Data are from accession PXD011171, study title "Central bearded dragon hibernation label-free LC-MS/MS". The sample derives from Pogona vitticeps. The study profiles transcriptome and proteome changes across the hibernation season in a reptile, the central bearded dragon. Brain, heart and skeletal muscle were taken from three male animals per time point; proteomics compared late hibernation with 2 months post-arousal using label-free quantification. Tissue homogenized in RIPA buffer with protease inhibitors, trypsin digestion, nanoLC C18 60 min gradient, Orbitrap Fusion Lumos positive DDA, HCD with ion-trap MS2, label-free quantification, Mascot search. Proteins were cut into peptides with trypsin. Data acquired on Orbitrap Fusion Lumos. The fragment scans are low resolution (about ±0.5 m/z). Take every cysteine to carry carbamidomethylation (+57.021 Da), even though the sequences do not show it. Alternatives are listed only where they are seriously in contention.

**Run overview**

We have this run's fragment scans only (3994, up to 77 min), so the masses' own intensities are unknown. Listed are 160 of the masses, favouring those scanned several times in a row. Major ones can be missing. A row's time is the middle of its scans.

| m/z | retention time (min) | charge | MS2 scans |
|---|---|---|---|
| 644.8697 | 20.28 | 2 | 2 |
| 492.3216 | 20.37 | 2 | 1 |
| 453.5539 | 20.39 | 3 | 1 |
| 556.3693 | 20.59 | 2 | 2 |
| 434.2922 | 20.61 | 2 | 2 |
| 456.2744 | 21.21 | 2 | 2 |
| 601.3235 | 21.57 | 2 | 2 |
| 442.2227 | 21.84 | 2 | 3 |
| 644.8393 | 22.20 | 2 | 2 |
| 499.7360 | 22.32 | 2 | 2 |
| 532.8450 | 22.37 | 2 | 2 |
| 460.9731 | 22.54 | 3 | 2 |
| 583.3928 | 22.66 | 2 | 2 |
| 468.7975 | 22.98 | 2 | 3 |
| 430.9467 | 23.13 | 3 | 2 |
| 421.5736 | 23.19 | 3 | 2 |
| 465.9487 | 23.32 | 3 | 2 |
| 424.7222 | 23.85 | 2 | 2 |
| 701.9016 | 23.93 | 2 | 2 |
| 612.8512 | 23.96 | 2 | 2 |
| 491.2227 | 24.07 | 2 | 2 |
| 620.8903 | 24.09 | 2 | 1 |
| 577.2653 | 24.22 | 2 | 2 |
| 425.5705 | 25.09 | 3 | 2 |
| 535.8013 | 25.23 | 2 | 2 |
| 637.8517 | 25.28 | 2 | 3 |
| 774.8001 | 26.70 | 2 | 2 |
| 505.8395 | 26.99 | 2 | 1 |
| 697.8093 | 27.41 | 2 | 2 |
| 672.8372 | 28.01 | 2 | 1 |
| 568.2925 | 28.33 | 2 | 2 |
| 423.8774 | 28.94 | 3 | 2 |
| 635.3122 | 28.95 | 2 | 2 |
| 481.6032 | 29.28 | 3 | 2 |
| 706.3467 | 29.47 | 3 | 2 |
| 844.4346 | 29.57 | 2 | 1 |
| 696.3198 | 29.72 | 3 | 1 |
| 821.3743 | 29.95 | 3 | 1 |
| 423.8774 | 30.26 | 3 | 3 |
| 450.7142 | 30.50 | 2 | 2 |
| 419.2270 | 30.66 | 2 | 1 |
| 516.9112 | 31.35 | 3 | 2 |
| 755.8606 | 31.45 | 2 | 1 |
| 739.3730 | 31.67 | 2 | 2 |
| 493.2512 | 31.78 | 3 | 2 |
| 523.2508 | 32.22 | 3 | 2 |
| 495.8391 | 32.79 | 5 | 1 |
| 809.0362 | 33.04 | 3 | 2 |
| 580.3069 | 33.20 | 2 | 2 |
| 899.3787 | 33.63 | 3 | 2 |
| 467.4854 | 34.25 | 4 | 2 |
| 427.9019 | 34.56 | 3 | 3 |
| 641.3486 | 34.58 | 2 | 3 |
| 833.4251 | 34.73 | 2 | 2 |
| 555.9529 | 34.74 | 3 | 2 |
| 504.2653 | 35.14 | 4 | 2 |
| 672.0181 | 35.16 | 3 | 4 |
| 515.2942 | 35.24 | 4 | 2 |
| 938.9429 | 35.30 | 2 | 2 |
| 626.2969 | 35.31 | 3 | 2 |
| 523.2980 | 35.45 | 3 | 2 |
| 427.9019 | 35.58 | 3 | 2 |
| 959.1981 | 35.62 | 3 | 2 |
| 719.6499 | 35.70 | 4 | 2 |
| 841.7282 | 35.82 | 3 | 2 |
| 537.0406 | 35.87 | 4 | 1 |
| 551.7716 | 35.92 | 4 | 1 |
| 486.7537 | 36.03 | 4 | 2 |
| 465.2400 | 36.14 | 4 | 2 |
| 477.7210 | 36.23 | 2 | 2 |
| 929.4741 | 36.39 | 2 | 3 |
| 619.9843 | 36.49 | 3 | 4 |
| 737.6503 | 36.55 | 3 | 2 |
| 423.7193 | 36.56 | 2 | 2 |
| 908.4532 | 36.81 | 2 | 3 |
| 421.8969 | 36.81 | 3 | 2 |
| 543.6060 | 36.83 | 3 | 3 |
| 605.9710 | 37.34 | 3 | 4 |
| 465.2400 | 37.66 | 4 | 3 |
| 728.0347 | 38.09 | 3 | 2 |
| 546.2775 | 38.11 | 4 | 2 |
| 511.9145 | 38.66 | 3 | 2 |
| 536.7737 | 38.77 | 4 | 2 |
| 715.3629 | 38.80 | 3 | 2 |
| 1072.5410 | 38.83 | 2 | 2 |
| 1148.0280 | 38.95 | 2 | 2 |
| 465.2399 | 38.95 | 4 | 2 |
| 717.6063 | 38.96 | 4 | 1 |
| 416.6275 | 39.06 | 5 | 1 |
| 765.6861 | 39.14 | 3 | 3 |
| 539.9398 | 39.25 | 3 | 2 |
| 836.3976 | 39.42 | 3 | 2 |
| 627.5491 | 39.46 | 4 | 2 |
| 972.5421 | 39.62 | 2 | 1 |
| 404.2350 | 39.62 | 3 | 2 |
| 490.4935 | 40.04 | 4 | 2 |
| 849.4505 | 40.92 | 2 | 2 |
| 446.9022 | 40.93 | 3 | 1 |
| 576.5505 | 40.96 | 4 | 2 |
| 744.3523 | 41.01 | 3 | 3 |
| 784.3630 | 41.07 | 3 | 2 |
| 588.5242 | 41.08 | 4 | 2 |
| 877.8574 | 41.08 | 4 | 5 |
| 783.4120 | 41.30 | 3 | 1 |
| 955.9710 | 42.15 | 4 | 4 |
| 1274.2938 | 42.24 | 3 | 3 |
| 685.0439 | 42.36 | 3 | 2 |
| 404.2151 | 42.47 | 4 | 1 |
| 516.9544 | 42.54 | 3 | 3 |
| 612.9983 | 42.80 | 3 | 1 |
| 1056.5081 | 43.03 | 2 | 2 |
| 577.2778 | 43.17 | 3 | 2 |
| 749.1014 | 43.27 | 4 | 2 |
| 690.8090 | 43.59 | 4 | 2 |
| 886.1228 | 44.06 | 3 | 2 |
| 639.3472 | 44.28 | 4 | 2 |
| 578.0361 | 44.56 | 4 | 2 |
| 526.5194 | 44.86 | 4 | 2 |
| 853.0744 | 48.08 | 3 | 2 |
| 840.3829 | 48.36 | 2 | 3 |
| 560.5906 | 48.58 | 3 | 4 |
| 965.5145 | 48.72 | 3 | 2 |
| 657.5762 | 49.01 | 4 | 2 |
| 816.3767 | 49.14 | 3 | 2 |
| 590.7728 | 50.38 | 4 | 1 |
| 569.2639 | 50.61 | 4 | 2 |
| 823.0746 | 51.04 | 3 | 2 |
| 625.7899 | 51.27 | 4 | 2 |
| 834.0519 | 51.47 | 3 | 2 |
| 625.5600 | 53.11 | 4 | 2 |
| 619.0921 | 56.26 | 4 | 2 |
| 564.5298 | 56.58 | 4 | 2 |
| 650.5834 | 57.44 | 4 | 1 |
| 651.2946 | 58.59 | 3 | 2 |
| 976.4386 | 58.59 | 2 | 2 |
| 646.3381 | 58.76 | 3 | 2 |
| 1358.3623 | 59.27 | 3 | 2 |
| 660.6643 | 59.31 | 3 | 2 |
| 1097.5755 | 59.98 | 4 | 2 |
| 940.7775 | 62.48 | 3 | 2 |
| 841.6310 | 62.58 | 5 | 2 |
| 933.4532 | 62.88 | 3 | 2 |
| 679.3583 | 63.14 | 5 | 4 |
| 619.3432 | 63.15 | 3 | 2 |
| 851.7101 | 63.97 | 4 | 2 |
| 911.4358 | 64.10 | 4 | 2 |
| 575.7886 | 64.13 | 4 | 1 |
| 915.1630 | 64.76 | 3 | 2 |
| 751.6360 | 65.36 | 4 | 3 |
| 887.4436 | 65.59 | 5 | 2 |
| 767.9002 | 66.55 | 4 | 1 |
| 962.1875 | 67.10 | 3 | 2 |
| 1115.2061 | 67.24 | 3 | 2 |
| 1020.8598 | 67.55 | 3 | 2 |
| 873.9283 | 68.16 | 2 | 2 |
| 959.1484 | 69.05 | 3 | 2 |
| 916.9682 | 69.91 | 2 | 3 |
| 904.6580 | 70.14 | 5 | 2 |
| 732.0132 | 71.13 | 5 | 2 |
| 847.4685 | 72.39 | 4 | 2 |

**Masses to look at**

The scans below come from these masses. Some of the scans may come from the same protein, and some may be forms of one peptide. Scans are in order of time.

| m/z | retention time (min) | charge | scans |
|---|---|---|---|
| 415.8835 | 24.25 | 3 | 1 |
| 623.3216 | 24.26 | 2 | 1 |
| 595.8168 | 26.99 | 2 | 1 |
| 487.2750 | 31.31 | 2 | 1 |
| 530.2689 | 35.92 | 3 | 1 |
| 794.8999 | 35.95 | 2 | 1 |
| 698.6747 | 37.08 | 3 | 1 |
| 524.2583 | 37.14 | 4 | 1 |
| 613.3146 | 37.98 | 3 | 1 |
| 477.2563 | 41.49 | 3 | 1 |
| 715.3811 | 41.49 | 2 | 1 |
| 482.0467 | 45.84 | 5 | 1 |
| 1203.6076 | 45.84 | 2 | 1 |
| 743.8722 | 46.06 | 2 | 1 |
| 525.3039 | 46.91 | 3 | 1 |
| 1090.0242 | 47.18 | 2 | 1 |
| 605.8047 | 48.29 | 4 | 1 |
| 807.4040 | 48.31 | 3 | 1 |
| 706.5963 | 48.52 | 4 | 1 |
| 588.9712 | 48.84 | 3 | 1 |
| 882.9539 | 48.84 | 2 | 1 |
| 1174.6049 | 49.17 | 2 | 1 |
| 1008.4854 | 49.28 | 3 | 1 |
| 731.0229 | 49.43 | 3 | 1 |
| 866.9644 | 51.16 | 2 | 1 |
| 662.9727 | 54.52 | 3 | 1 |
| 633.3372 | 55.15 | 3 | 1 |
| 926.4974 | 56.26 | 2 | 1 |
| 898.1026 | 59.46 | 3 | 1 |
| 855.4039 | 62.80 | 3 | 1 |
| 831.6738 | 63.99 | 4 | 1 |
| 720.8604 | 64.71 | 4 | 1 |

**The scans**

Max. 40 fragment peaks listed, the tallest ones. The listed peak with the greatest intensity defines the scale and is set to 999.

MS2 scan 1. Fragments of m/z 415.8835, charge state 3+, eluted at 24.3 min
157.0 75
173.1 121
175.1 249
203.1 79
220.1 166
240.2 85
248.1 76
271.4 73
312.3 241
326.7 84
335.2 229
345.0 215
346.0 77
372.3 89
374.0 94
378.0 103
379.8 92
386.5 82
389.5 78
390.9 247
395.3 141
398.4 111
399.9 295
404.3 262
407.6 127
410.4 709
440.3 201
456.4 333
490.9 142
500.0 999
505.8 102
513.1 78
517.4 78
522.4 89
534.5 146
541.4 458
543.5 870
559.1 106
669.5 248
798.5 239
Peptide: CSSLEKTKHR
Match confidence: confident, 99%
Source protein: Myosin-15 isoform X1 (MYH15, A0ABM5FX89)
What each peak is: 175.1: y1, 220.1: a2, 248.1: b2, 271.4: y4^2, 312.3: y2, 335.2: b3 or y5^2, 390.9: y6-H2O^2, 399.9: y6^2, 440.3: y3, 456.4: y7^2, 490.9: y8-H2O^2, 500.0: y8^2, 534.5: y9-H2O^2, 541.4: y4, 543.5: y9^2, 669.5: y5, 798.5: y6

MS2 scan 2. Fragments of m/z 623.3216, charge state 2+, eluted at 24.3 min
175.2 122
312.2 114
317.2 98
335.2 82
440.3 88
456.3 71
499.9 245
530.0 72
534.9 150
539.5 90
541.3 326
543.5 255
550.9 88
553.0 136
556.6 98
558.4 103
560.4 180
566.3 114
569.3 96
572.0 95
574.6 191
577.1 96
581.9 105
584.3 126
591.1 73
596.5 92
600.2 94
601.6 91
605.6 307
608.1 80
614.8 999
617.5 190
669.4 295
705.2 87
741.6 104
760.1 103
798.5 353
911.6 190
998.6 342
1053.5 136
Same neutral mass as scan 1, in a different charge state and at about the same time. Shared peaks include scan 1's y2, y3, y4, y5, y6, y7^2, y8^2 and y9^2.
Peptide: CSSLEKTKHR
Match confidence: confident, 99%
Source protein: Myosin-15 isoform X1 (MYH15, A0ABM5FX89)
What each peak is: 175.2: y1, 312.2: y2, 317.2: b3-H2O, 335.2: b3, 440.3: y3, 456.3: y7^2, 499.9: y8^2, 541.3: y4, 543.5: y9^2, 669.4: y5, 705.2: b6, 798.5: y6, 911.6: y7, 998.6: y8, 1053.5: b9-H2O

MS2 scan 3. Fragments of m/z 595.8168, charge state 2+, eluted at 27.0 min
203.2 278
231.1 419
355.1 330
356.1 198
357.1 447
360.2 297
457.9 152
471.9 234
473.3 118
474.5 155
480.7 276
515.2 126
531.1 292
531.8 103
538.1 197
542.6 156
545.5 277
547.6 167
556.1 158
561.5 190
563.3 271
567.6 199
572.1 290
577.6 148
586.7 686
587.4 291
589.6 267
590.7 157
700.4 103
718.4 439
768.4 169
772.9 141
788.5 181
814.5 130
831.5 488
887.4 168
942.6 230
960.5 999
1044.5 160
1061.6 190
Peptide: TEELEDAKKK
Match confidence: confident, 99%
Source protein: Myosin-15 isoform X1 (MYH15, A0ABM5FX89)
What each peak is: 203.2: a2, 231.1: b2, 360.2: b3, 471.9: y8-H2O^2, 473.3: b4, 474.5: y4, 480.7: y8^2, 545.5: y9^2, 586.7: precursor-H2O^2, 700.4: y6-H2O, 718.4: y6, 814.5: y7-NH3, 831.5: y7, 942.6: y8-H2O, 960.5: y8, 1044.5: b9

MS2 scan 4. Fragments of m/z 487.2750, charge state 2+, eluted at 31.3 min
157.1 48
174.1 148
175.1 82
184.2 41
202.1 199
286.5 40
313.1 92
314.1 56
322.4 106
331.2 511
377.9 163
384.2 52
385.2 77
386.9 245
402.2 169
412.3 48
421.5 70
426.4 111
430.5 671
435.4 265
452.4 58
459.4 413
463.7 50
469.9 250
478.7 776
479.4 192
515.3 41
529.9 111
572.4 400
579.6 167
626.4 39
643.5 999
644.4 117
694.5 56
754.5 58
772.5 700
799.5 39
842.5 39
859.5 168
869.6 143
Peptide: NSEALKGVR
Match confidence: confident, 99%
Source protein: Myosin-15 isoform X1 (MYH15, A0ABM5FX89)
What each peak is: 157.1: y1-H2O, 174.1: a2, 175.1: y1, 184.2: b2-H2O, 202.1: b2, 313.1: b3-H2O, 322.4: y6^2 or b6^2, 331.2: y3 or b3, 377.9: y7-H2O^2, 384.2: b4-H2O, 385.2: b4-NH3, 386.9: y7^2, 402.2: b4, 421.5: y8-H2O^2, 430.5: y8^2, 459.4: y4, 478.7: precursor-H2O^2, 515.3: b5, 572.4: y5, 643.5: y6, 644.4: y6 isotope, 754.5: y7-H2O, 772.5: y7, 799.5: b8, 842.5: y8-NH3, 859.5: y8

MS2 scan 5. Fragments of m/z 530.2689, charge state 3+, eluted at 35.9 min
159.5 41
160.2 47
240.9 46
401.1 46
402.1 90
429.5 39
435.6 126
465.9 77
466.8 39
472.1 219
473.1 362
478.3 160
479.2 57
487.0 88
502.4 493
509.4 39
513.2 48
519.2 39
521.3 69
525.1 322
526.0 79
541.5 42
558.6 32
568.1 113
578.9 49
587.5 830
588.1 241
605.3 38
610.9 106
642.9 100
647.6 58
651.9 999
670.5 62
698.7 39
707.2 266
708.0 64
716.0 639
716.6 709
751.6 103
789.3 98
Peptide: SAEKDEEIENIRR
Match confidence: confident, 99%
Source protein: Myosin-15 isoform X1 (MYH15, A0ABM5FX89)
What each peak is: 513.2: b5-H2O, 587.5: y9^2, 716.0: y11^2, 751.6: y12^2, 789.3: b7

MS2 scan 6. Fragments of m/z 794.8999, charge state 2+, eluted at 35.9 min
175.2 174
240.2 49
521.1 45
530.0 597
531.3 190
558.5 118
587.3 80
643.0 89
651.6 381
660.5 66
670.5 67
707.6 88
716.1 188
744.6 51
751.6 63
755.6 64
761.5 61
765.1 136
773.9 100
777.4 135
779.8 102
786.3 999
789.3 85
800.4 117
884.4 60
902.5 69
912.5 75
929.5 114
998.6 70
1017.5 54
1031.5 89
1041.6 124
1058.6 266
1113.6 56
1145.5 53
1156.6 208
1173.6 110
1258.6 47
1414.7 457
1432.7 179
Same neutral mass as scan 5, in a different charge state and at about the same time. The peaks in common include scan 5's b7, y9^2, y11^2 and y12^2.
Peptide: SAEKDEEIENIRR
Match confidence: confident, 99%
Source protein: Myosin-15 isoform X1 (MYH15, A0ABM5FX89)
What each peak is: 175.2: y1, 530.0: y8^2, 531.3: b5, 558.5: y4, 587.3: y9^2, 651.6: y10^2, 660.5: b6, 670.5: y5-NH3, 716.1: y11^2, 751.6: y12^2, 786.3: precursor-H2O^2, 789.3: b7, 800.4: y6, 884.4: b8-H2O, 902.5: b8, 912.5: y7-NH3, 929.5: y7, 1031.5: b9, 1041.6: y8-NH3, 1058.6: y8, 1145.5: b10, 1156.6: y9-NH3, 1173.6: y9, 1258.6: b11, 1414.7: b12

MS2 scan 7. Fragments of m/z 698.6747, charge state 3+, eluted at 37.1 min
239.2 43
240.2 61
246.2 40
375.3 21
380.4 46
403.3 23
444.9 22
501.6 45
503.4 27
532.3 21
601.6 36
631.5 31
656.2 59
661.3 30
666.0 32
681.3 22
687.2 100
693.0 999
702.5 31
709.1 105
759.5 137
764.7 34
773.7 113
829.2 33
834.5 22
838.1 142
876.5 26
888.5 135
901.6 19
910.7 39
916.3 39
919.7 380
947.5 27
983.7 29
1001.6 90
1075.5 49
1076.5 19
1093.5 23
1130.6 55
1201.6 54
Peptide: QKYEESQAELEGAQKEAR
Match confidence: confident, 99%
Source protein: Myosin-15 isoform X1 (MYH15, A0ABM5FX89)
What each peak is: 239.2: b2-H2O, 240.2: b2-NH3, 246.2: y2, 375.3: y3, 380.4: y7^2, 403.3: b3-NH3, 444.9: y8^2, 501.6: y9^2, 503.4: y4, 532.3: b4-NH3, 601.6: y11^2, 631.5: y5, 661.3: b5-NH3, 693.0: precursor-H2O^3, 702.5: y6, 709.1: y13^2, 759.5: y7, 773.7: y14^2, 838.1: y15^2, 876.5: b7-NH3, 888.5: y8, 919.7: y16^2, 947.5: b8-NH3, 1001.6: y9, 1075.5: b9-H2O, 1093.5: b9, 1130.6: y10, 1201.6: y11

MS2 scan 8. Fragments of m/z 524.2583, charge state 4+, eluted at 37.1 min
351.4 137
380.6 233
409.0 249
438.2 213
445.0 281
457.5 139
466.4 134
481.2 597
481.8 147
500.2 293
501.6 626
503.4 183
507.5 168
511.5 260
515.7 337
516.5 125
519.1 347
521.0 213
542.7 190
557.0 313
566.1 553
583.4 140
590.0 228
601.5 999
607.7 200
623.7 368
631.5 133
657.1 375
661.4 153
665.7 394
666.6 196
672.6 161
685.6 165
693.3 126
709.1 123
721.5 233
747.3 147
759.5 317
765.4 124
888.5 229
The same neutral mass as scan 7, at another charge and at about the same time. Shared peaks include that scan's y4, y5, y7, y8, y8^2, y9^2, y11^2 and y13^2.
Peptide: QKYEESQAELEGAQKEAR
Match confidence: confident, 99%
Source protein: Myosin-15 isoform X1 (MYH15, A0ABM5FX89)
What each peak is: 445.0: y8^2, 501.6: y9^2, 503.4: y4, 566.1: y10^2, 601.5: y11^2, 631.5: y5, 661.4: b5-NH3, 665.7: y12^2, 709.1: y13^2, 747.3: b6-H2O, 759.5: y7, 765.4: b6, 888.5: y8

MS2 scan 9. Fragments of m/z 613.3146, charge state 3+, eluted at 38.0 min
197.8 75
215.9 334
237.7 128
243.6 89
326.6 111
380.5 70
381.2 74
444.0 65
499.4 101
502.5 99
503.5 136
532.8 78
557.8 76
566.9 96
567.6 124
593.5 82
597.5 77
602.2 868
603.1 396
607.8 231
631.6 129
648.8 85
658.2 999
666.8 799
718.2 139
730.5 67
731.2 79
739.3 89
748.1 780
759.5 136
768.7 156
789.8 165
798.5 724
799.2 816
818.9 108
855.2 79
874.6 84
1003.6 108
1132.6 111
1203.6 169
Peptide: ELTYQAEEDKKNLTR
Match confidence: confident, 99%
Source protein: Myosin-15 isoform X1 (MYH15, A0ABM5FX89)
What each peak is: 380.5: y6^2, 502.5: y8^2, 503.5: y4, 532.8: y13^3, 557.8: y9-H2O^2, 566.9: y9^2, 593.5: y10-H2O^2, 602.2: y10^2, 631.6: y5, 666.8: y11^2, 748.1: y12^2, 759.5: y6, 798.5: y13^2, 855.2: y14^2, 874.6: y7, 1003.6: y8, 1132.6: y9, 1203.6: y10

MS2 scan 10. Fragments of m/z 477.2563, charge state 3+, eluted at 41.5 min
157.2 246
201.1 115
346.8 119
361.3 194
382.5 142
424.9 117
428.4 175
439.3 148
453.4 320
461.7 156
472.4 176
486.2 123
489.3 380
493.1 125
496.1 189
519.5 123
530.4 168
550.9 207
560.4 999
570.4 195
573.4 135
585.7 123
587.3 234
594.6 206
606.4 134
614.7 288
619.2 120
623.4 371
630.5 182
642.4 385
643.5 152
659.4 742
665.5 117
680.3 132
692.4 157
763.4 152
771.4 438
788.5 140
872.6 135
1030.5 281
Peptide: ALSKGNAEVAQWR
Match confidence: confident, 99%
Source protein: Myosin-15 isoform X1 (MYH15, A0ABM5FX89)
What each peak is: 157.2: a2 or y1-H2O, 201.1: b4^2, 361.3: y2, 439.3: b5-H2O, 489.3: y3, 560.4: y4, 623.4: y11^2, 642.4: b7, 643.5: b7 isotope, 659.4: y5, 680.3: y12^2, 771.4: b8, 788.5: y6, 1030.5: y9

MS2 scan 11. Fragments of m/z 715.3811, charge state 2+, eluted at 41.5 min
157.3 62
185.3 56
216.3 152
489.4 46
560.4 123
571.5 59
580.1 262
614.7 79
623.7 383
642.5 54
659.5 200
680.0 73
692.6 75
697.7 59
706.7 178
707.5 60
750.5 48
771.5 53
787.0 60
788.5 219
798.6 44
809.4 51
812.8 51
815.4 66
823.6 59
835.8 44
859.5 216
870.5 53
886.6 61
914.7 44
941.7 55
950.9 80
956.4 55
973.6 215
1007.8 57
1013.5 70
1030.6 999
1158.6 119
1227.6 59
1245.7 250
The same neutral mass as scan 10, at another charge and at about the same time. Recurring here: that scan's y3, y4, y5, y6, y9, y11^2 and y12^2.
Peptide: ALSKGNAEVAQWR
Match confidence: confident, 99%
Source protein: Myosin-15 isoform X1 (MYH15, A0ABM5FX89)
What each peak is: 185.3: b2, 489.4: y3, 560.4: y4, 571.5: b6, 580.1: y10^2, 623.7: y11^2, 659.5: y5, 680.0: y12^2, 706.7: precursor-H2O^2, 788.5: y6, 859.5: y7, 870.5: b9, 941.7: b10, 973.6: y8, 1013.5: y9-NH3, 1030.6: y9, 1158.6: y10, 1227.6: y11-H2O, 1245.7: y11

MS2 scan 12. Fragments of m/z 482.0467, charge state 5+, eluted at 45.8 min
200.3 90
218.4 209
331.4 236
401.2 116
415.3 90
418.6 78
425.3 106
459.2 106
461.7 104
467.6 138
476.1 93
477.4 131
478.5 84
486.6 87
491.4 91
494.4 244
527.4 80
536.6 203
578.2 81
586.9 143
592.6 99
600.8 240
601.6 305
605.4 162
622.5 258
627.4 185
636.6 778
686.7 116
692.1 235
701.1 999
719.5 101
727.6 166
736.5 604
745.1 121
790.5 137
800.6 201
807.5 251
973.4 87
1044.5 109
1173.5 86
Peptide: VKSYKHQAEEAEAQANQYLAK
Match confidence: confident, 99%
Source protein: Myosin-15 isoform X1 (MYH15, A0ABM5FX89)
What each peak is: 200.3: a2 or y2-H2O, 218.4: y2, 331.4: y3, 401.2: b10^3, 418.6: b11-H2O^3, 477.4: y4-NH3, 491.4: b13^3, 494.4: y4, 536.6: b9^2, 605.4: y5-NH3, 622.5: y5, 627.4: b11-H2O^2, 636.6: b11^2, 701.1: b12^2, 719.5: y6-NH3, 736.5: y6, 790.5: y7-NH3, 800.6: b14^2, 807.5: y7

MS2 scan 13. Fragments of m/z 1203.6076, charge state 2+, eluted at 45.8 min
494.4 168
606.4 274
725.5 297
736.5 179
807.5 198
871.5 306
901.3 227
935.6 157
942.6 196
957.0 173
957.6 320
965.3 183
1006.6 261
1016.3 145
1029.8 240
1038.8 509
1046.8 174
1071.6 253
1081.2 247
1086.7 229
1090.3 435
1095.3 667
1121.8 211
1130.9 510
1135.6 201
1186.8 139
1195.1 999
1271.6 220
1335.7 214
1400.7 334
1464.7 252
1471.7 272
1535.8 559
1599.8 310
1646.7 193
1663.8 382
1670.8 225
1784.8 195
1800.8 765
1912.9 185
Peptide: VKSYKHQAEEAEAQANQYLAK
Match confidence: confident, 99%
Source protein: Myosin-15 isoform X1 (MYH15, A0ABM5FX89)
What each peak is: 494.4: y4, 606.4: b5, 725.5: b6-H2O, 736.5: y6 or b13^2, 807.5: y7, 871.5: b7, 901.3: y16^2, 935.6: y8, 942.6: b8, 957.0: b17^2, 965.3: y17^2, 1006.6: y9, 1038.8: b18^2, 1046.8: y18^2, 1071.6: b9, 1081.2: y19-H2O^2, 1090.3: y19^2, 1095.3: b19^2, 1130.9: b20^2, 1135.6: y10, 1195.1: precursor-H2O^2, 1271.6: b11, 1335.7: y12, 1400.7: b12, 1464.7: y13, 1471.7: b13, 1535.8: y14, 1599.8: b14, 1646.7: y15-NH3, 1663.8: y15, 1670.8: b15, 1784.8: b16, 1800.8: y16, 1912.9: b17

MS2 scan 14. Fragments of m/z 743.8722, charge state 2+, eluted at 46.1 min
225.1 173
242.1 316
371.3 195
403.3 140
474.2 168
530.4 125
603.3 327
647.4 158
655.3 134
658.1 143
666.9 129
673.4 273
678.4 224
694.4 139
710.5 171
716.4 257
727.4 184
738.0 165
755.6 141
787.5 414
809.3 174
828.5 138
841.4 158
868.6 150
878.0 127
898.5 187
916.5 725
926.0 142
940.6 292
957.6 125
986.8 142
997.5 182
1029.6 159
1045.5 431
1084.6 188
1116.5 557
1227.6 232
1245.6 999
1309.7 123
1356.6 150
Peptide: LQEAEEAIEAANAK
Match confidence: confident, 99%
Source protein: Myosin-15 isoform X1 (MYH15, A0ABM5FX89)
What each peak is: 225.1: b2-NH3, 242.1: b2, 371.3: b3, 403.3: y4, 474.2: y5, 603.3: y6, 678.4: y13-H2O^2, 716.4: y7, 787.5: y8, 898.5: y9-H2O, 916.5: y9, 1045.5: y10, 1084.6: b10, 1116.5: y11, 1227.6: y12-H2O, 1245.6: y12, 1356.6: y13-NH3

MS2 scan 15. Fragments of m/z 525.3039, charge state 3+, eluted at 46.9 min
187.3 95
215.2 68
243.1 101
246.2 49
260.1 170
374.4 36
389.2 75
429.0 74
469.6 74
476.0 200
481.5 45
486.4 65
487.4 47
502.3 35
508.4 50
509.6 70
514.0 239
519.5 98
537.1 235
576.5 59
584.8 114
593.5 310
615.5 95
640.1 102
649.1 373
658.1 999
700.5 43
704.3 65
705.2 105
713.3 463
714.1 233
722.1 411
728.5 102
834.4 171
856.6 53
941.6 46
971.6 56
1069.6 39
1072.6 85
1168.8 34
Peptide: MQELTDKLQLKVK
Match confidence: confident, 99%
Source protein: Myosin-15 isoform X1 (MYH15, A0ABM5FX89)
What each peak is: 243.1: b2-NH3, 246.2: y2, 260.1: b2, 374.4: y3, 389.2: b3, 429.0: y7^2, 486.4: y8^2, 502.3: b4, 519.5: precursor-H2O^3, 537.1: y9^2, 593.5: y10^2, 615.5: y5, 649.1: y11-H2O^2, 658.1: y11^2, 722.1: y12^2, 728.5: y6, 856.6: y7, 941.6: b8-H2O, 971.6: y8, 1069.6: b9-H2O, 1072.6: y9, 1168.8: y10-NH3

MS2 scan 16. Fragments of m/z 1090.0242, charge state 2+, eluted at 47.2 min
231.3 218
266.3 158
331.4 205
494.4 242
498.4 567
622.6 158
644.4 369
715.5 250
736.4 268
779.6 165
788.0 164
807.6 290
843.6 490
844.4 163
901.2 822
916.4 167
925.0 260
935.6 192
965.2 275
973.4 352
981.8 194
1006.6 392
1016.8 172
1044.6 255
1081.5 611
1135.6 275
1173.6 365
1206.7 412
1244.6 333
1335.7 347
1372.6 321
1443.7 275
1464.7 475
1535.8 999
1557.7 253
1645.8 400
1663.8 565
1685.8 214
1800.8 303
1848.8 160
Relative to scan 12, the neutral mass is about 227.16 Da lighter. Shared peaks include that scan's y3, y4, y6 and y7.
Peptide: SYKHQAEEAEAQANQYLAK
Match confidence: confident, 99%
Source protein: Myosin-15 isoform X1 (MYH15, A0ABM5FX89)
What each peak is: 331.4: y3, 494.4: y4, 498.4: b4-H2O, 644.4: b5, 715.5: b6, 736.4: y6, 779.6: b14^2, 807.6: y7, 843.6: b15^2, 901.2: y16^2, 925.0: b16^2, 935.6: y8, 965.2: y17^2, 973.4: b8, 981.8: b17^2, 1006.6: y9, 1044.6: b9, 1081.5: precursor-H2O^2, 1135.6: y10, 1173.6: b10, 1206.7: y11, 1244.6: b11, 1335.7: y12, 1372.6: b12, 1443.7: b13, 1464.7: y13, 1535.8: y14, 1557.7: b14, 1663.8: y15, 1685.8: b15, 1800.8: y16, 1848.8: b16

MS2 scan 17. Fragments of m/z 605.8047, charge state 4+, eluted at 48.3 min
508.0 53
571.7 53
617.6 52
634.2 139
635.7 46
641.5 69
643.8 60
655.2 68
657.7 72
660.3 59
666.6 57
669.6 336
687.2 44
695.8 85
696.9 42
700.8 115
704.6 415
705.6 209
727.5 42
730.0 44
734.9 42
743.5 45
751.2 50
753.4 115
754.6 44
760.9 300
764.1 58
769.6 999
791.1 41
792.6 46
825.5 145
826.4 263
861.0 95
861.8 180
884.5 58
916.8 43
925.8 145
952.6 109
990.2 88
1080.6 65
Peptide: LQEAEEAIEAANAKCSSLEKTK
Match confidence: confident, 99%
Source protein: Myosin-15 isoform X1 (MYH15, A0ABM5FX89)
What each peak is: 704.6: y13^2, 734.9: b14^2, 753.4: b7-H2O, 792.6: y7, 825.5: y15^2, 861.0: y16^2, 884.5: b8, 925.8: y17^2, 952.6: y8, 990.2: y18^2, 1080.6: y9

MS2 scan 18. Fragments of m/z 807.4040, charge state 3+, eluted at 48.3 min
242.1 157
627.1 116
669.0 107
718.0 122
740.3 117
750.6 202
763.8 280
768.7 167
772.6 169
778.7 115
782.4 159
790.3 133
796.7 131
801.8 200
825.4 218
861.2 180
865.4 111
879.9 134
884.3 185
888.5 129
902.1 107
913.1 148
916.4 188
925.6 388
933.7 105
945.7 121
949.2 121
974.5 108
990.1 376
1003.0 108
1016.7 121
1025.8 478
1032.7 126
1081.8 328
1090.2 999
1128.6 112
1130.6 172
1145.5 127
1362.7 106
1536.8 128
Same neutral mass as scan 17, in a different charge state and at about the same time. The peaks in common include scan 17's b8, y15^2, y16^2, y17^2 and y18^2.
Peptide: LQEAEEAIEAANAKCSSLEKTK
Match confidence: fairly confident, 90%
Source protein: Myosin-15 isoform X1 (MYH15, A0ABM5FX89)
What each peak is: 242.1: b2, 669.0: y12^2, 768.7: y14^2, 801.8: precursor-H2O^3, 825.4: y15^2, 861.2: y16^2, 884.3: b8, 902.1: b17^2, 916.4: y17-H2O^2, 925.6: y17^2, 990.1: y18^2, 1016.7: y19-H2O^2, 1025.8: y19^2, 1090.2: y20^2, 1128.6: b21-H2O^2, 1536.8: y14

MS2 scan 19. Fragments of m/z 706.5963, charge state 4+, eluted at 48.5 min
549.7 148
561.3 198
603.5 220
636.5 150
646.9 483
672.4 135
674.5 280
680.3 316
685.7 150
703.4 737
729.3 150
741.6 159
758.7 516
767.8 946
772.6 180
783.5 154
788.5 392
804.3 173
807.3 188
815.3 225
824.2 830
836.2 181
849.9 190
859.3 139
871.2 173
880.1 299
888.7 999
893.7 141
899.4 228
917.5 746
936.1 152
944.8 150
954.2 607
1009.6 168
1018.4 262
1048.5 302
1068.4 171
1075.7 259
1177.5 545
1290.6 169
Peptide: KMEGDLNEMEIQLSHANRHAAEATK
Match confidence: confident, 99%
Source protein: Myosin-15 isoform X1 (MYH15, A0ABM5FX89)
What each peak is: 549.7: y15^3, 561.3: b5, 603.5: y11^2, 636.5: y17^3, 646.9: y12^2, 674.5: b6, 703.4: y13^2, 767.8: y14^2, 788.5: b7, 824.2: y15^2, 888.7: y16^2, 899.4: b8-H2O or y24^3, 917.5: b8, 954.2: y17^2, 1009.6: y18-H2O^2, 1048.5: b9, 1075.7: y19^2, 1177.5: b10, 1290.6: b11

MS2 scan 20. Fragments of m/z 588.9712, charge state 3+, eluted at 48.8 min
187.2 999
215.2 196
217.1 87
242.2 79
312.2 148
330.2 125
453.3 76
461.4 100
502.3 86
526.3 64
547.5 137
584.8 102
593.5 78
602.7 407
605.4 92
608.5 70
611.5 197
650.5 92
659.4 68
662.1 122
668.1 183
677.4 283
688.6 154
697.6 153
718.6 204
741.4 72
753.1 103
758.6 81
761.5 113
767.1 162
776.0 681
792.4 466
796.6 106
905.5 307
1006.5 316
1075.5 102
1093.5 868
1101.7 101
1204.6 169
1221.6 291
Peptide: TIDTLQSTLDSEAKSR
Match confidence: confident, 99%
Source protein: Myosin-15 isoform X1 (MYH15, A0ABM5FX89)
What each peak is: 187.2: a2, 215.2: b2, 312.2: b3-H2O, 330.2: b3, 453.3: y8^2, 461.4: y4, 526.3: b5-H2O, 547.5: y10^2, 611.5: y11^2, 668.1: y12^2, 677.4: y6, 688.6: b13^2, 718.6: y13^2, 741.4: b7-H2O, 767.1: y14-H2O^2, 776.0: y14^2, 792.4: y7, 905.5: y8, 1006.5: y9, 1093.5: y10, 1204.6: y11-NH3, 1221.6: y11

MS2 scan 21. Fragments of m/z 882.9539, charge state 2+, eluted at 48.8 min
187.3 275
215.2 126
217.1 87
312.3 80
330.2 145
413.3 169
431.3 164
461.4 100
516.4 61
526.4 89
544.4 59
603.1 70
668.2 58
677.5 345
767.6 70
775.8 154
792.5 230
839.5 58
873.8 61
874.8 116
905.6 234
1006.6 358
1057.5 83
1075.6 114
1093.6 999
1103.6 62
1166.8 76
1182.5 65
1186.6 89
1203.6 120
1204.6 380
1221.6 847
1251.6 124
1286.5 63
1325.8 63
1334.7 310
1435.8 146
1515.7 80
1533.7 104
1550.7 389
The same neutral mass as scan 20, in a different charge state and at about the same time. Recurring here: scan 20's y6, y7, y8, y9, y10, y11, y12^2 and y14^2.
Peptide: TIDTLQSTLDSEAKSR
Match confidence: confident, 99%
Source protein: Myosin-15 isoform X1 (MYH15, A0ABM5FX89)
What each peak is: 187.3: a2, 215.2: b2, 312.3: b3-H2O, 330.2: b3, 413.3: b4-H2O, 431.3: b4, 461.4: y4, 516.4: a5, 526.4: b5-H2O, 544.4: b5, 668.2: y12^2, 677.5: y6, 775.8: y14^2, 792.5: y7, 873.8: precursor-H2O^2, 874.8: precursor-NH3^2, 905.6: y8, 1006.6: y9, 1075.6: y10-H2O, 1093.6: y10, 1203.6: y11-H2O, 1204.6: y11-NH3, 1221.6: y11, 1286.5: b12-H2O, 1334.7: y12, 1435.8: y13, 1533.7: y14-NH3, 1550.7: y14

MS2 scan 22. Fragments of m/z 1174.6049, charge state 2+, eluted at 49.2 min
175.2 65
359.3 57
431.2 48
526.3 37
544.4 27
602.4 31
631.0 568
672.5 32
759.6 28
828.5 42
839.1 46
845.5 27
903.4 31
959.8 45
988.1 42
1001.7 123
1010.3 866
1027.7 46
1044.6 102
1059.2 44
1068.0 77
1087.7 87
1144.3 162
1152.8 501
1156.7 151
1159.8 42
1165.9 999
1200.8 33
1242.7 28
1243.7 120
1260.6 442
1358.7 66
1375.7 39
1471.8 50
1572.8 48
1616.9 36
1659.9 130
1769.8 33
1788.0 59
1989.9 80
Compared with scan 21, the neutral mass is about 583.30 Da heavier. The peaks in common include scan 21's b4 and b5. Shifted by that mass, divided by the ion's charge: scan 21's y4 to 1044.6 (y9 here), y6 to 1260.6 (y11 here), y12^2 to 959.8 (y17^2 here).
Peptide: TIDTLQSTLDSEAKSRNEAIR
Match confidence: confident, 99%
Source protein: Myosin-15 isoform X1 (MYH15, A0ABM5FX89)
What each peak is: 175.2: y1, 359.3: y3, 431.2: b4, 526.3: b5-H2O, 544.4: b5, 602.4: y5, 631.0: y11^2, 672.5: b6, 759.6: b7, 828.5: y7-NH3, 839.1: y15^2, 845.5: y7, 959.8: y17^2, 1010.3: y18^2, 1027.7: y9-NH3, 1044.6: y9, 1087.7: b20^2, 1156.7: y10-NH3, 1165.9: precursor-H2O^2, 1242.7: y11-H2O, 1243.7: y11-NH3, 1260.6: y11, 1471.8: y13-NH3, 1659.9: y15-NH3, 1788.0: y16-NH3, 1989.9: b18

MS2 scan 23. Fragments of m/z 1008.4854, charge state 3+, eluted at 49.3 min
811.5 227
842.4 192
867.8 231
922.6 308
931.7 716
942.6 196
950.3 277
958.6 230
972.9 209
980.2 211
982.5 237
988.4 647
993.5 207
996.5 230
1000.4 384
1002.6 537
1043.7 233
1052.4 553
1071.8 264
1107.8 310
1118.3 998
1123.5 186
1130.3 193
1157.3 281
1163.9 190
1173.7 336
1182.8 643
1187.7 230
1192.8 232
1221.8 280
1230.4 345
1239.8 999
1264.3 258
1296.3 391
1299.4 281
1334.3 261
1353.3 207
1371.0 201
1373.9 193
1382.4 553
Peptide: MEGDLNEMEIQLSHANRHAAEATKTAR
Match confidence: fairly confident, 90%
Source protein: Myosin-15 isoform X1 (MYH15, A0ABM5FX89)
What each peak is: 867.8: y16^2, 931.7: y17^2, 988.4: y18^2, 1002.6: precursor-H2O^3, 1052.4: y19^2, 1118.3: y20^2, 1182.8: y21^2, 1239.8: y22^2, 1296.3: y23^2, 1382.4: y25^2

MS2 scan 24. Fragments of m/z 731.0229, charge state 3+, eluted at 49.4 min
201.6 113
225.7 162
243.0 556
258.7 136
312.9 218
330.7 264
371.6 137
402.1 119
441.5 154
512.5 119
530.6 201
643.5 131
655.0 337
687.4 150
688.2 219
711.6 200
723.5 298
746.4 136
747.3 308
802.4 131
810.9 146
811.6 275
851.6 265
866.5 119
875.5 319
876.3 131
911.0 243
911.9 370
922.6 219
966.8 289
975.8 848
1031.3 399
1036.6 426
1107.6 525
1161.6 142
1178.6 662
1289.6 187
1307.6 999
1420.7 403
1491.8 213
Compared with scan 17, the neutral mass is about 229.14 Da lighter. Moved by the same mass, divided by the ion's charge: that scan's y8 to 723.5 (y6 here), y9 to 851.6 (y7 here), y16^2 to 746.4 (y14^2 here), y17^2 to 810.9 (y15^2 here), y18^2 to 875.5 (y16^2 here).
Peptide: LQEAEEAIEAANAKCSSLEK
Match confidence: confident, 99%
Source protein: Myosin-15 isoform X1 (MYH15, A0ABM5FX89)
What each peak is: 723.5: y6, 746.4: y14^2, 810.9: y15^2, 851.6: y7, 866.5: b8-H2O or y16-H2O^2, 875.5: y16^2, 911.0: y17^2, 922.6: y8, 966.8: y18-H2O^2, 975.8: y18^2, 1036.6: y9, 1107.6: y10, 1161.6: y11-NH3, 1178.6: y11, 1289.6: y12-H2O, 1307.6: y12, 1420.7: y13, 1491.8: y14

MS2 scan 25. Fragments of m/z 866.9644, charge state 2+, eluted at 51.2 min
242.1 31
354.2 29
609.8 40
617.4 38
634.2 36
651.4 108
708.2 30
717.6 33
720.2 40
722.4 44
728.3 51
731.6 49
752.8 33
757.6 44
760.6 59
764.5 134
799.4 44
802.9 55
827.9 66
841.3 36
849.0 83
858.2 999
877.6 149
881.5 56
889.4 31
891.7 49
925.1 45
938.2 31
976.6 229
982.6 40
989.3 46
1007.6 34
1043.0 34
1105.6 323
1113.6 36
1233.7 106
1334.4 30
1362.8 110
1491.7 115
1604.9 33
Peptide: QLEEKEVLINQFSR
Match confidence: confident, 99%
Source protein: Myosin-15 isoform X1 (MYH15, A0ABM5FX89)
What each peak is: 242.1: b2, 354.2: b3-NH3, 617.4: y10^2, 651.4: y5, 757.6: b6, 764.5: y6, 802.9: y13^2, 858.2: precursor-H2O^2, 877.6: y7, 976.6: y8, 1105.6: y9, 1233.7: y10, 1362.8: y11, 1491.7: y12, 1604.9: y13

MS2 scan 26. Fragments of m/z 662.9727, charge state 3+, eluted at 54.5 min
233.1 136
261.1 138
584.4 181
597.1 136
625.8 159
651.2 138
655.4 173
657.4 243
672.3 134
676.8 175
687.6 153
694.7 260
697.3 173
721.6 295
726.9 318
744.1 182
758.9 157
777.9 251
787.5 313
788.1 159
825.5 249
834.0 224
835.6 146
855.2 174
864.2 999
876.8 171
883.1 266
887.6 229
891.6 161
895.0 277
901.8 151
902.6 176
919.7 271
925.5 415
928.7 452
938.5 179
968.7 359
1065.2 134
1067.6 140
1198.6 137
Against scan 23, the neutral mass is about 1036.54 Da lighter. Moved by the same mass, divided by the ion's charge: that scan's y22^2 to 721.6 (y12^2 here), y23^2 to 777.9 (y13^2 here), y25^2 to 864.2 (y15^2 here).
Peptide: MEGDLNEMEIQLSHANR
Match confidence: confident, 99%
Source protein: Myosin-15 isoform X1 (MYH15, A0ABM5FX89)
What each peak is: 233.1: a2, 261.1: b2, 584.4: y5, 655.4: y11-H2O^2, 697.3: y6, 721.6: y12^2, 777.9: y13^2, 825.5: y7, 835.6: y14^2, 864.2: y15^2, 919.7: y16-H2O^2, 928.7: y16^2, 938.5: y8, 1067.6: y9, 1198.6: y10

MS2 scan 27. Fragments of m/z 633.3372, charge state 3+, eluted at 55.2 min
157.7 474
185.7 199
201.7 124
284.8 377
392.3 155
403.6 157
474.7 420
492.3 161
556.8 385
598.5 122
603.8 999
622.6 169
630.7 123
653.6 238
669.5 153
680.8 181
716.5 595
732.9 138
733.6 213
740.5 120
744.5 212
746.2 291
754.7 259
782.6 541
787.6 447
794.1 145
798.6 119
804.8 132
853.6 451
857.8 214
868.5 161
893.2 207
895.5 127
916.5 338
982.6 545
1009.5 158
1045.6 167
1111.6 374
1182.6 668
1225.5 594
Against scan 14, the neutral mass is about 411.26 Da heavier. Recurring here: that scan's y7, y8, y9 and y10. Moved by the same mass: scan 14's b2 to 653.6 (b6 here), b3 to 782.6 (b7 here).
Peptide: LAARLQEAEEAIEAANAK
Match confidence: confident, 99%
Source protein: Myosin-15 isoform X1 (MYH15, A0ABM5FX89)
What each peak is: 556.8: b10^2, 653.6: b6, 716.5: y7, 782.6: b7, 787.6: y8, 853.6: b8, 857.8: y16^2, 893.2: y17^2, 916.5: y9, 982.6: b9, 1045.6: y10, 1111.6: b10, 1182.6: b11

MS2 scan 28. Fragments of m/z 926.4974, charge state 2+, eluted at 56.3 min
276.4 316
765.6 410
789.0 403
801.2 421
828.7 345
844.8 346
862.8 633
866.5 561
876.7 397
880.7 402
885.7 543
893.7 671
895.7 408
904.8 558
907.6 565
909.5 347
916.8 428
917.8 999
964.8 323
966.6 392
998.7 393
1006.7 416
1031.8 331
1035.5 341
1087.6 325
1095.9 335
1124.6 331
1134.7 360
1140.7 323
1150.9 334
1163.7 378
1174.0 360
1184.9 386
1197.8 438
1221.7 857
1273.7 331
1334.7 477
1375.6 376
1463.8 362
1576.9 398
Peptide: FQLEISQIKADFERK
Match confidence: confident, 99%
Source protein: Myosin-15 isoform X1 (MYH15, A0ABM5FX89)
What each peak is: 276.4: b2, 765.6: y6, 789.0: y13^2, 893.7: y7, 917.8: precursor-H2O^2, 1006.7: y8, 1087.6: b9, 1134.7: y9, 1140.7: b10-H2O, 1221.7: y10, 1273.7: b11, 1334.7: y11, 1463.8: y12, 1576.9: y13

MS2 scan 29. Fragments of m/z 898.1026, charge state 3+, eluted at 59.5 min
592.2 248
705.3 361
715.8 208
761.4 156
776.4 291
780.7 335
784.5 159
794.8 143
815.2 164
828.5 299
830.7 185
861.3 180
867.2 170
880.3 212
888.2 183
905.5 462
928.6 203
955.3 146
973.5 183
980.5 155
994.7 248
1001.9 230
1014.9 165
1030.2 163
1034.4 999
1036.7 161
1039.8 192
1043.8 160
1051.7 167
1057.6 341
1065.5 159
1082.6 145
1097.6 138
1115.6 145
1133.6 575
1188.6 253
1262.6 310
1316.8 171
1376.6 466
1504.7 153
Peptide: KKLETDITQMQNEVEEAIQECR
Match confidence: confident, 99%
Source protein: Myosin-15 isoform X1 (MYH15, A0ABM5FX89)
What each peak is: 592.2: y4, 705.3: y5, 715.8: b12^2, 776.4: y6, 780.7: b13^2, 828.5: b7, 905.5: y7, 980.5: y16-H2O^2, 994.7: b17^2, 1034.4: y8, 1057.6: b9, 1097.6: y18^2, 1133.6: y9, 1188.6: b10, 1262.6: y10, 1316.8: b11, 1376.6: y11, 1504.7: y12

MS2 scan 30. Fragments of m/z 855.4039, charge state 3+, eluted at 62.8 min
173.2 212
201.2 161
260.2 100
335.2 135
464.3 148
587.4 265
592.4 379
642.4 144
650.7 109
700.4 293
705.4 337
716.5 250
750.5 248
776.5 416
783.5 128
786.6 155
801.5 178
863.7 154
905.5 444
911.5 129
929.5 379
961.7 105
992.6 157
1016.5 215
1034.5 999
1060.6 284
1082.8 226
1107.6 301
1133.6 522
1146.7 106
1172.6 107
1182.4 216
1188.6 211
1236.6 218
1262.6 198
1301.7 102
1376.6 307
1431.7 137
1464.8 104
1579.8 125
Against scan 29, this peptide measures about 128.10 Da lighter. Shared peaks include that scan's y4, y5, y6, y7, y8, y9, y10 and y11. Shifted by that mass, divided by the ion's charge: scan 29's b7 to 700.4 (b6 here), b9 to 929.5 (b8 here), b10 to 1060.6 (b9 here), b11 to 1188.6 (b10 here), b13^2 to 716.5 (b12^2 here).
Peptide: KLETDITQMQNEVEEAIQECR
Match confidence: confident, 99%
Source protein: Myosin-15 isoform X1 (MYH15, A0ABM5FX89)
What each peak is: 335.2: y2, 464.3: y3, 587.4: b5, 592.4: y4, 700.4: b6, 705.4: y5, 716.5: b12^2, 776.5: y6, 783.5: b7-H2O, 801.5: b7, 905.5: y7, 911.5: b8-H2O, 929.5: b8, 1016.5: y8-H2O, 1034.5: y8, 1060.6: b9, 1133.6: y9, 1188.6: b10, 1262.6: y10, 1376.6: y11, 1431.7: b12

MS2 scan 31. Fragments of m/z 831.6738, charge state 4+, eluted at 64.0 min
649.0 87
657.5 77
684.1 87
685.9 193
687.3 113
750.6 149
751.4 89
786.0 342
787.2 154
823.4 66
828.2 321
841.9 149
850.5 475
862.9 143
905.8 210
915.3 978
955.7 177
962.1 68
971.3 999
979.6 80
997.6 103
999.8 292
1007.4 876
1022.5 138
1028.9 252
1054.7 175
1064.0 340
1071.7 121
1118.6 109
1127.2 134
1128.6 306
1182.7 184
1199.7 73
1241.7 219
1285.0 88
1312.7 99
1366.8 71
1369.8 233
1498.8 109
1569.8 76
Peptide: QIEQEKSEVQLALEEAEGALEHEESKTLR
Match confidence: confident, 99%
Source protein: Myosin-15 isoform X1 (MYH15, A0ABM5FX89)
What each peak is: 828.2: y22^3, 962.1: y17-H2O^2, 971.3: y17^2, 997.6: b18-H2O^2 or y18-H2O^2, 999.8: y8, 1071.7: b9, 1127.2: y20^2, 1128.6: y9, 1182.7: b10-NH3, 1199.7: b10, 1241.7: y10, 1285.0: y23^2, 1312.7: y11 or b11, 1366.8: b12-NH3, 1369.8: y12, 1498.8: y13, 1569.8: y14

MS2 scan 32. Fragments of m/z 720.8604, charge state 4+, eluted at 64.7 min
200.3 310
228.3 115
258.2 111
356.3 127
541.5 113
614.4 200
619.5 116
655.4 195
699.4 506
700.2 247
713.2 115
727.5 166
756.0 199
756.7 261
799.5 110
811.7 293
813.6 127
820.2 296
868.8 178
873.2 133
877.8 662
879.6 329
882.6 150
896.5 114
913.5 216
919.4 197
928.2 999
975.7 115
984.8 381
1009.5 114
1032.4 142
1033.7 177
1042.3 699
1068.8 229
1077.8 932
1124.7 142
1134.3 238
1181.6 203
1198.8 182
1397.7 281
Peptide: NLQEEIADLTDQISEGNKNLHEIEK
Match confidence: confident, 99%
Source protein: Myosin-15 isoform X1 (MYH15, A0ABM5FX89)
What each peak is: 200.3: a2, 228.3: b2, 258.2: y2-H2O, 356.3: b3, 614.4: b5, 655.4: y5, 699.4: y12^2, 727.5: b6, 756.0: y13^2, 799.5: y21^3, 820.2: y14^2, 877.8: y15^2, 882.6: y7, 896.5: b8-NH3, 913.5: b8, 928.2: y16^2, 975.7: y17-H2O^2, 984.8: y17^2, 1009.5: b9-NH3, 1042.3: y18^2, 1068.8: y19-H2O^2, 1077.8: y19^2, 1124.7: y9, 1134.3: y20^2, 1181.6: y10, 1198.8: y21^2, 1397.7: y12

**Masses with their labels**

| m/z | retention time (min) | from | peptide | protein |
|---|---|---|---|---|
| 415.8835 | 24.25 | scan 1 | CSSLEKTKHR | MYH15 |
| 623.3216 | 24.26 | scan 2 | CSSLEKTKHR | MYH15 |
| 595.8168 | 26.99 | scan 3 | TEELEDAKKK | MYH15 |
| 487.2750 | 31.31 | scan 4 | NSEALKGVR | MYH15 |
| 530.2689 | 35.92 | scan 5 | SAEKDEEIENIRR | MYH15 |
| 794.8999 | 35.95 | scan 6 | SAEKDEEIENIRR | MYH15 |
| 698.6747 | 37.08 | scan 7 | QKYEESQAELEGAQKEAR | MYH15 |
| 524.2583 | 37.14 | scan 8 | QKYEESQAELEGAQKEAR | MYH15 |
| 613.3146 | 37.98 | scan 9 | ELTYQAEEDKKNLTR | MYH15 |
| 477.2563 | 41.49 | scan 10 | ALSKGNAEVAQWR | MYH15 |
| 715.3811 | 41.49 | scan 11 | ALSKGNAEVAQWR | MYH15 |
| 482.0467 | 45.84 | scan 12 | VKSYKHQAEEAEAQANQYLAK | MYH15 |
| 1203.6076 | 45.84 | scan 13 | VKSYKHQAEEAEAQANQYLAK | MYH15 |
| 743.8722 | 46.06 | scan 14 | LQEAEEAIEAANAK | MYH15 |
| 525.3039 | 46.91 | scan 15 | MQELTDKLQLKVK | MYH15 |
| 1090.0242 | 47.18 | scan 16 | SYKHQAEEAEAQANQYLAK | MYH15 |
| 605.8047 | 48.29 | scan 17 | LQEAEEAIEAANAKCSSLEKTK | MYH15 |
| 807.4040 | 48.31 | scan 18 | LQEAEEAIEAANAKCSSLEKTK | MYH15 |
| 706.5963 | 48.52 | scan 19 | KMEGDLNEMEIQLSHANRHAAEATK | MYH15 |
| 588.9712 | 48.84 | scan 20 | TIDTLQSTLDSEAKSR | MYH15 |
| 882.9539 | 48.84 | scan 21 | TIDTLQSTLDSEAKSR | MYH15 |
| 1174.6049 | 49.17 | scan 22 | TIDTLQSTLDSEAKSRNEAIR | MYH15 |
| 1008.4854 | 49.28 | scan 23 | MEGDLNEMEIQLSHANRHAAEATKTAR | MYH15 |
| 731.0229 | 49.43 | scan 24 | LQEAEEAIEAANAKCSSLEK | MYH15 |
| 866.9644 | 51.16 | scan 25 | QLEEKEVLINQFSR | MYH15 |
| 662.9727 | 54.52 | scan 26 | MEGDLNEMEIQLSHANR | MYH15 |
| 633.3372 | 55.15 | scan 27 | LAARLQEAEEAIEAANAK | MYH15 |
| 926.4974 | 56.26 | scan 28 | FQLEISQIKADFERK | MYH15 |
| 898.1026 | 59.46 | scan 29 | KKLETDITQMQNEVEEAIQECR | MYH15 |
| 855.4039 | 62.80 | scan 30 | KLETDITQMQNEVEEAIQECR | MYH15 |
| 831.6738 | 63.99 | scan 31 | QIEQEKSEVQLALEEAEGALEHEESKTLR | MYH15 |
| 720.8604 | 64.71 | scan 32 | NLQEEIADLTDQISEGNKNLHEIEK | MYH15 |

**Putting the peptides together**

- Scans 1, 2, 3, 4, 5, 6, 7, 8, 9, 10, 11, 12, 13, 14, 15, 16, 17, 18, 19, 20, 21, 22, 23, 24, 25, 26, 27, 28, 29, 30, 31 and 32: 25 peptides of Myosin-15 isoform X1 (MYH15, A0ABM5FX89). These scans cover residues 1290-1303, 1360-1372, 1383-1420, 1458-1475, 1504-1528, 1532-1588, 1593-1613, 1617-1644, 1728-1749, 1833-1841 and 1849-1895 of its 1963 residues.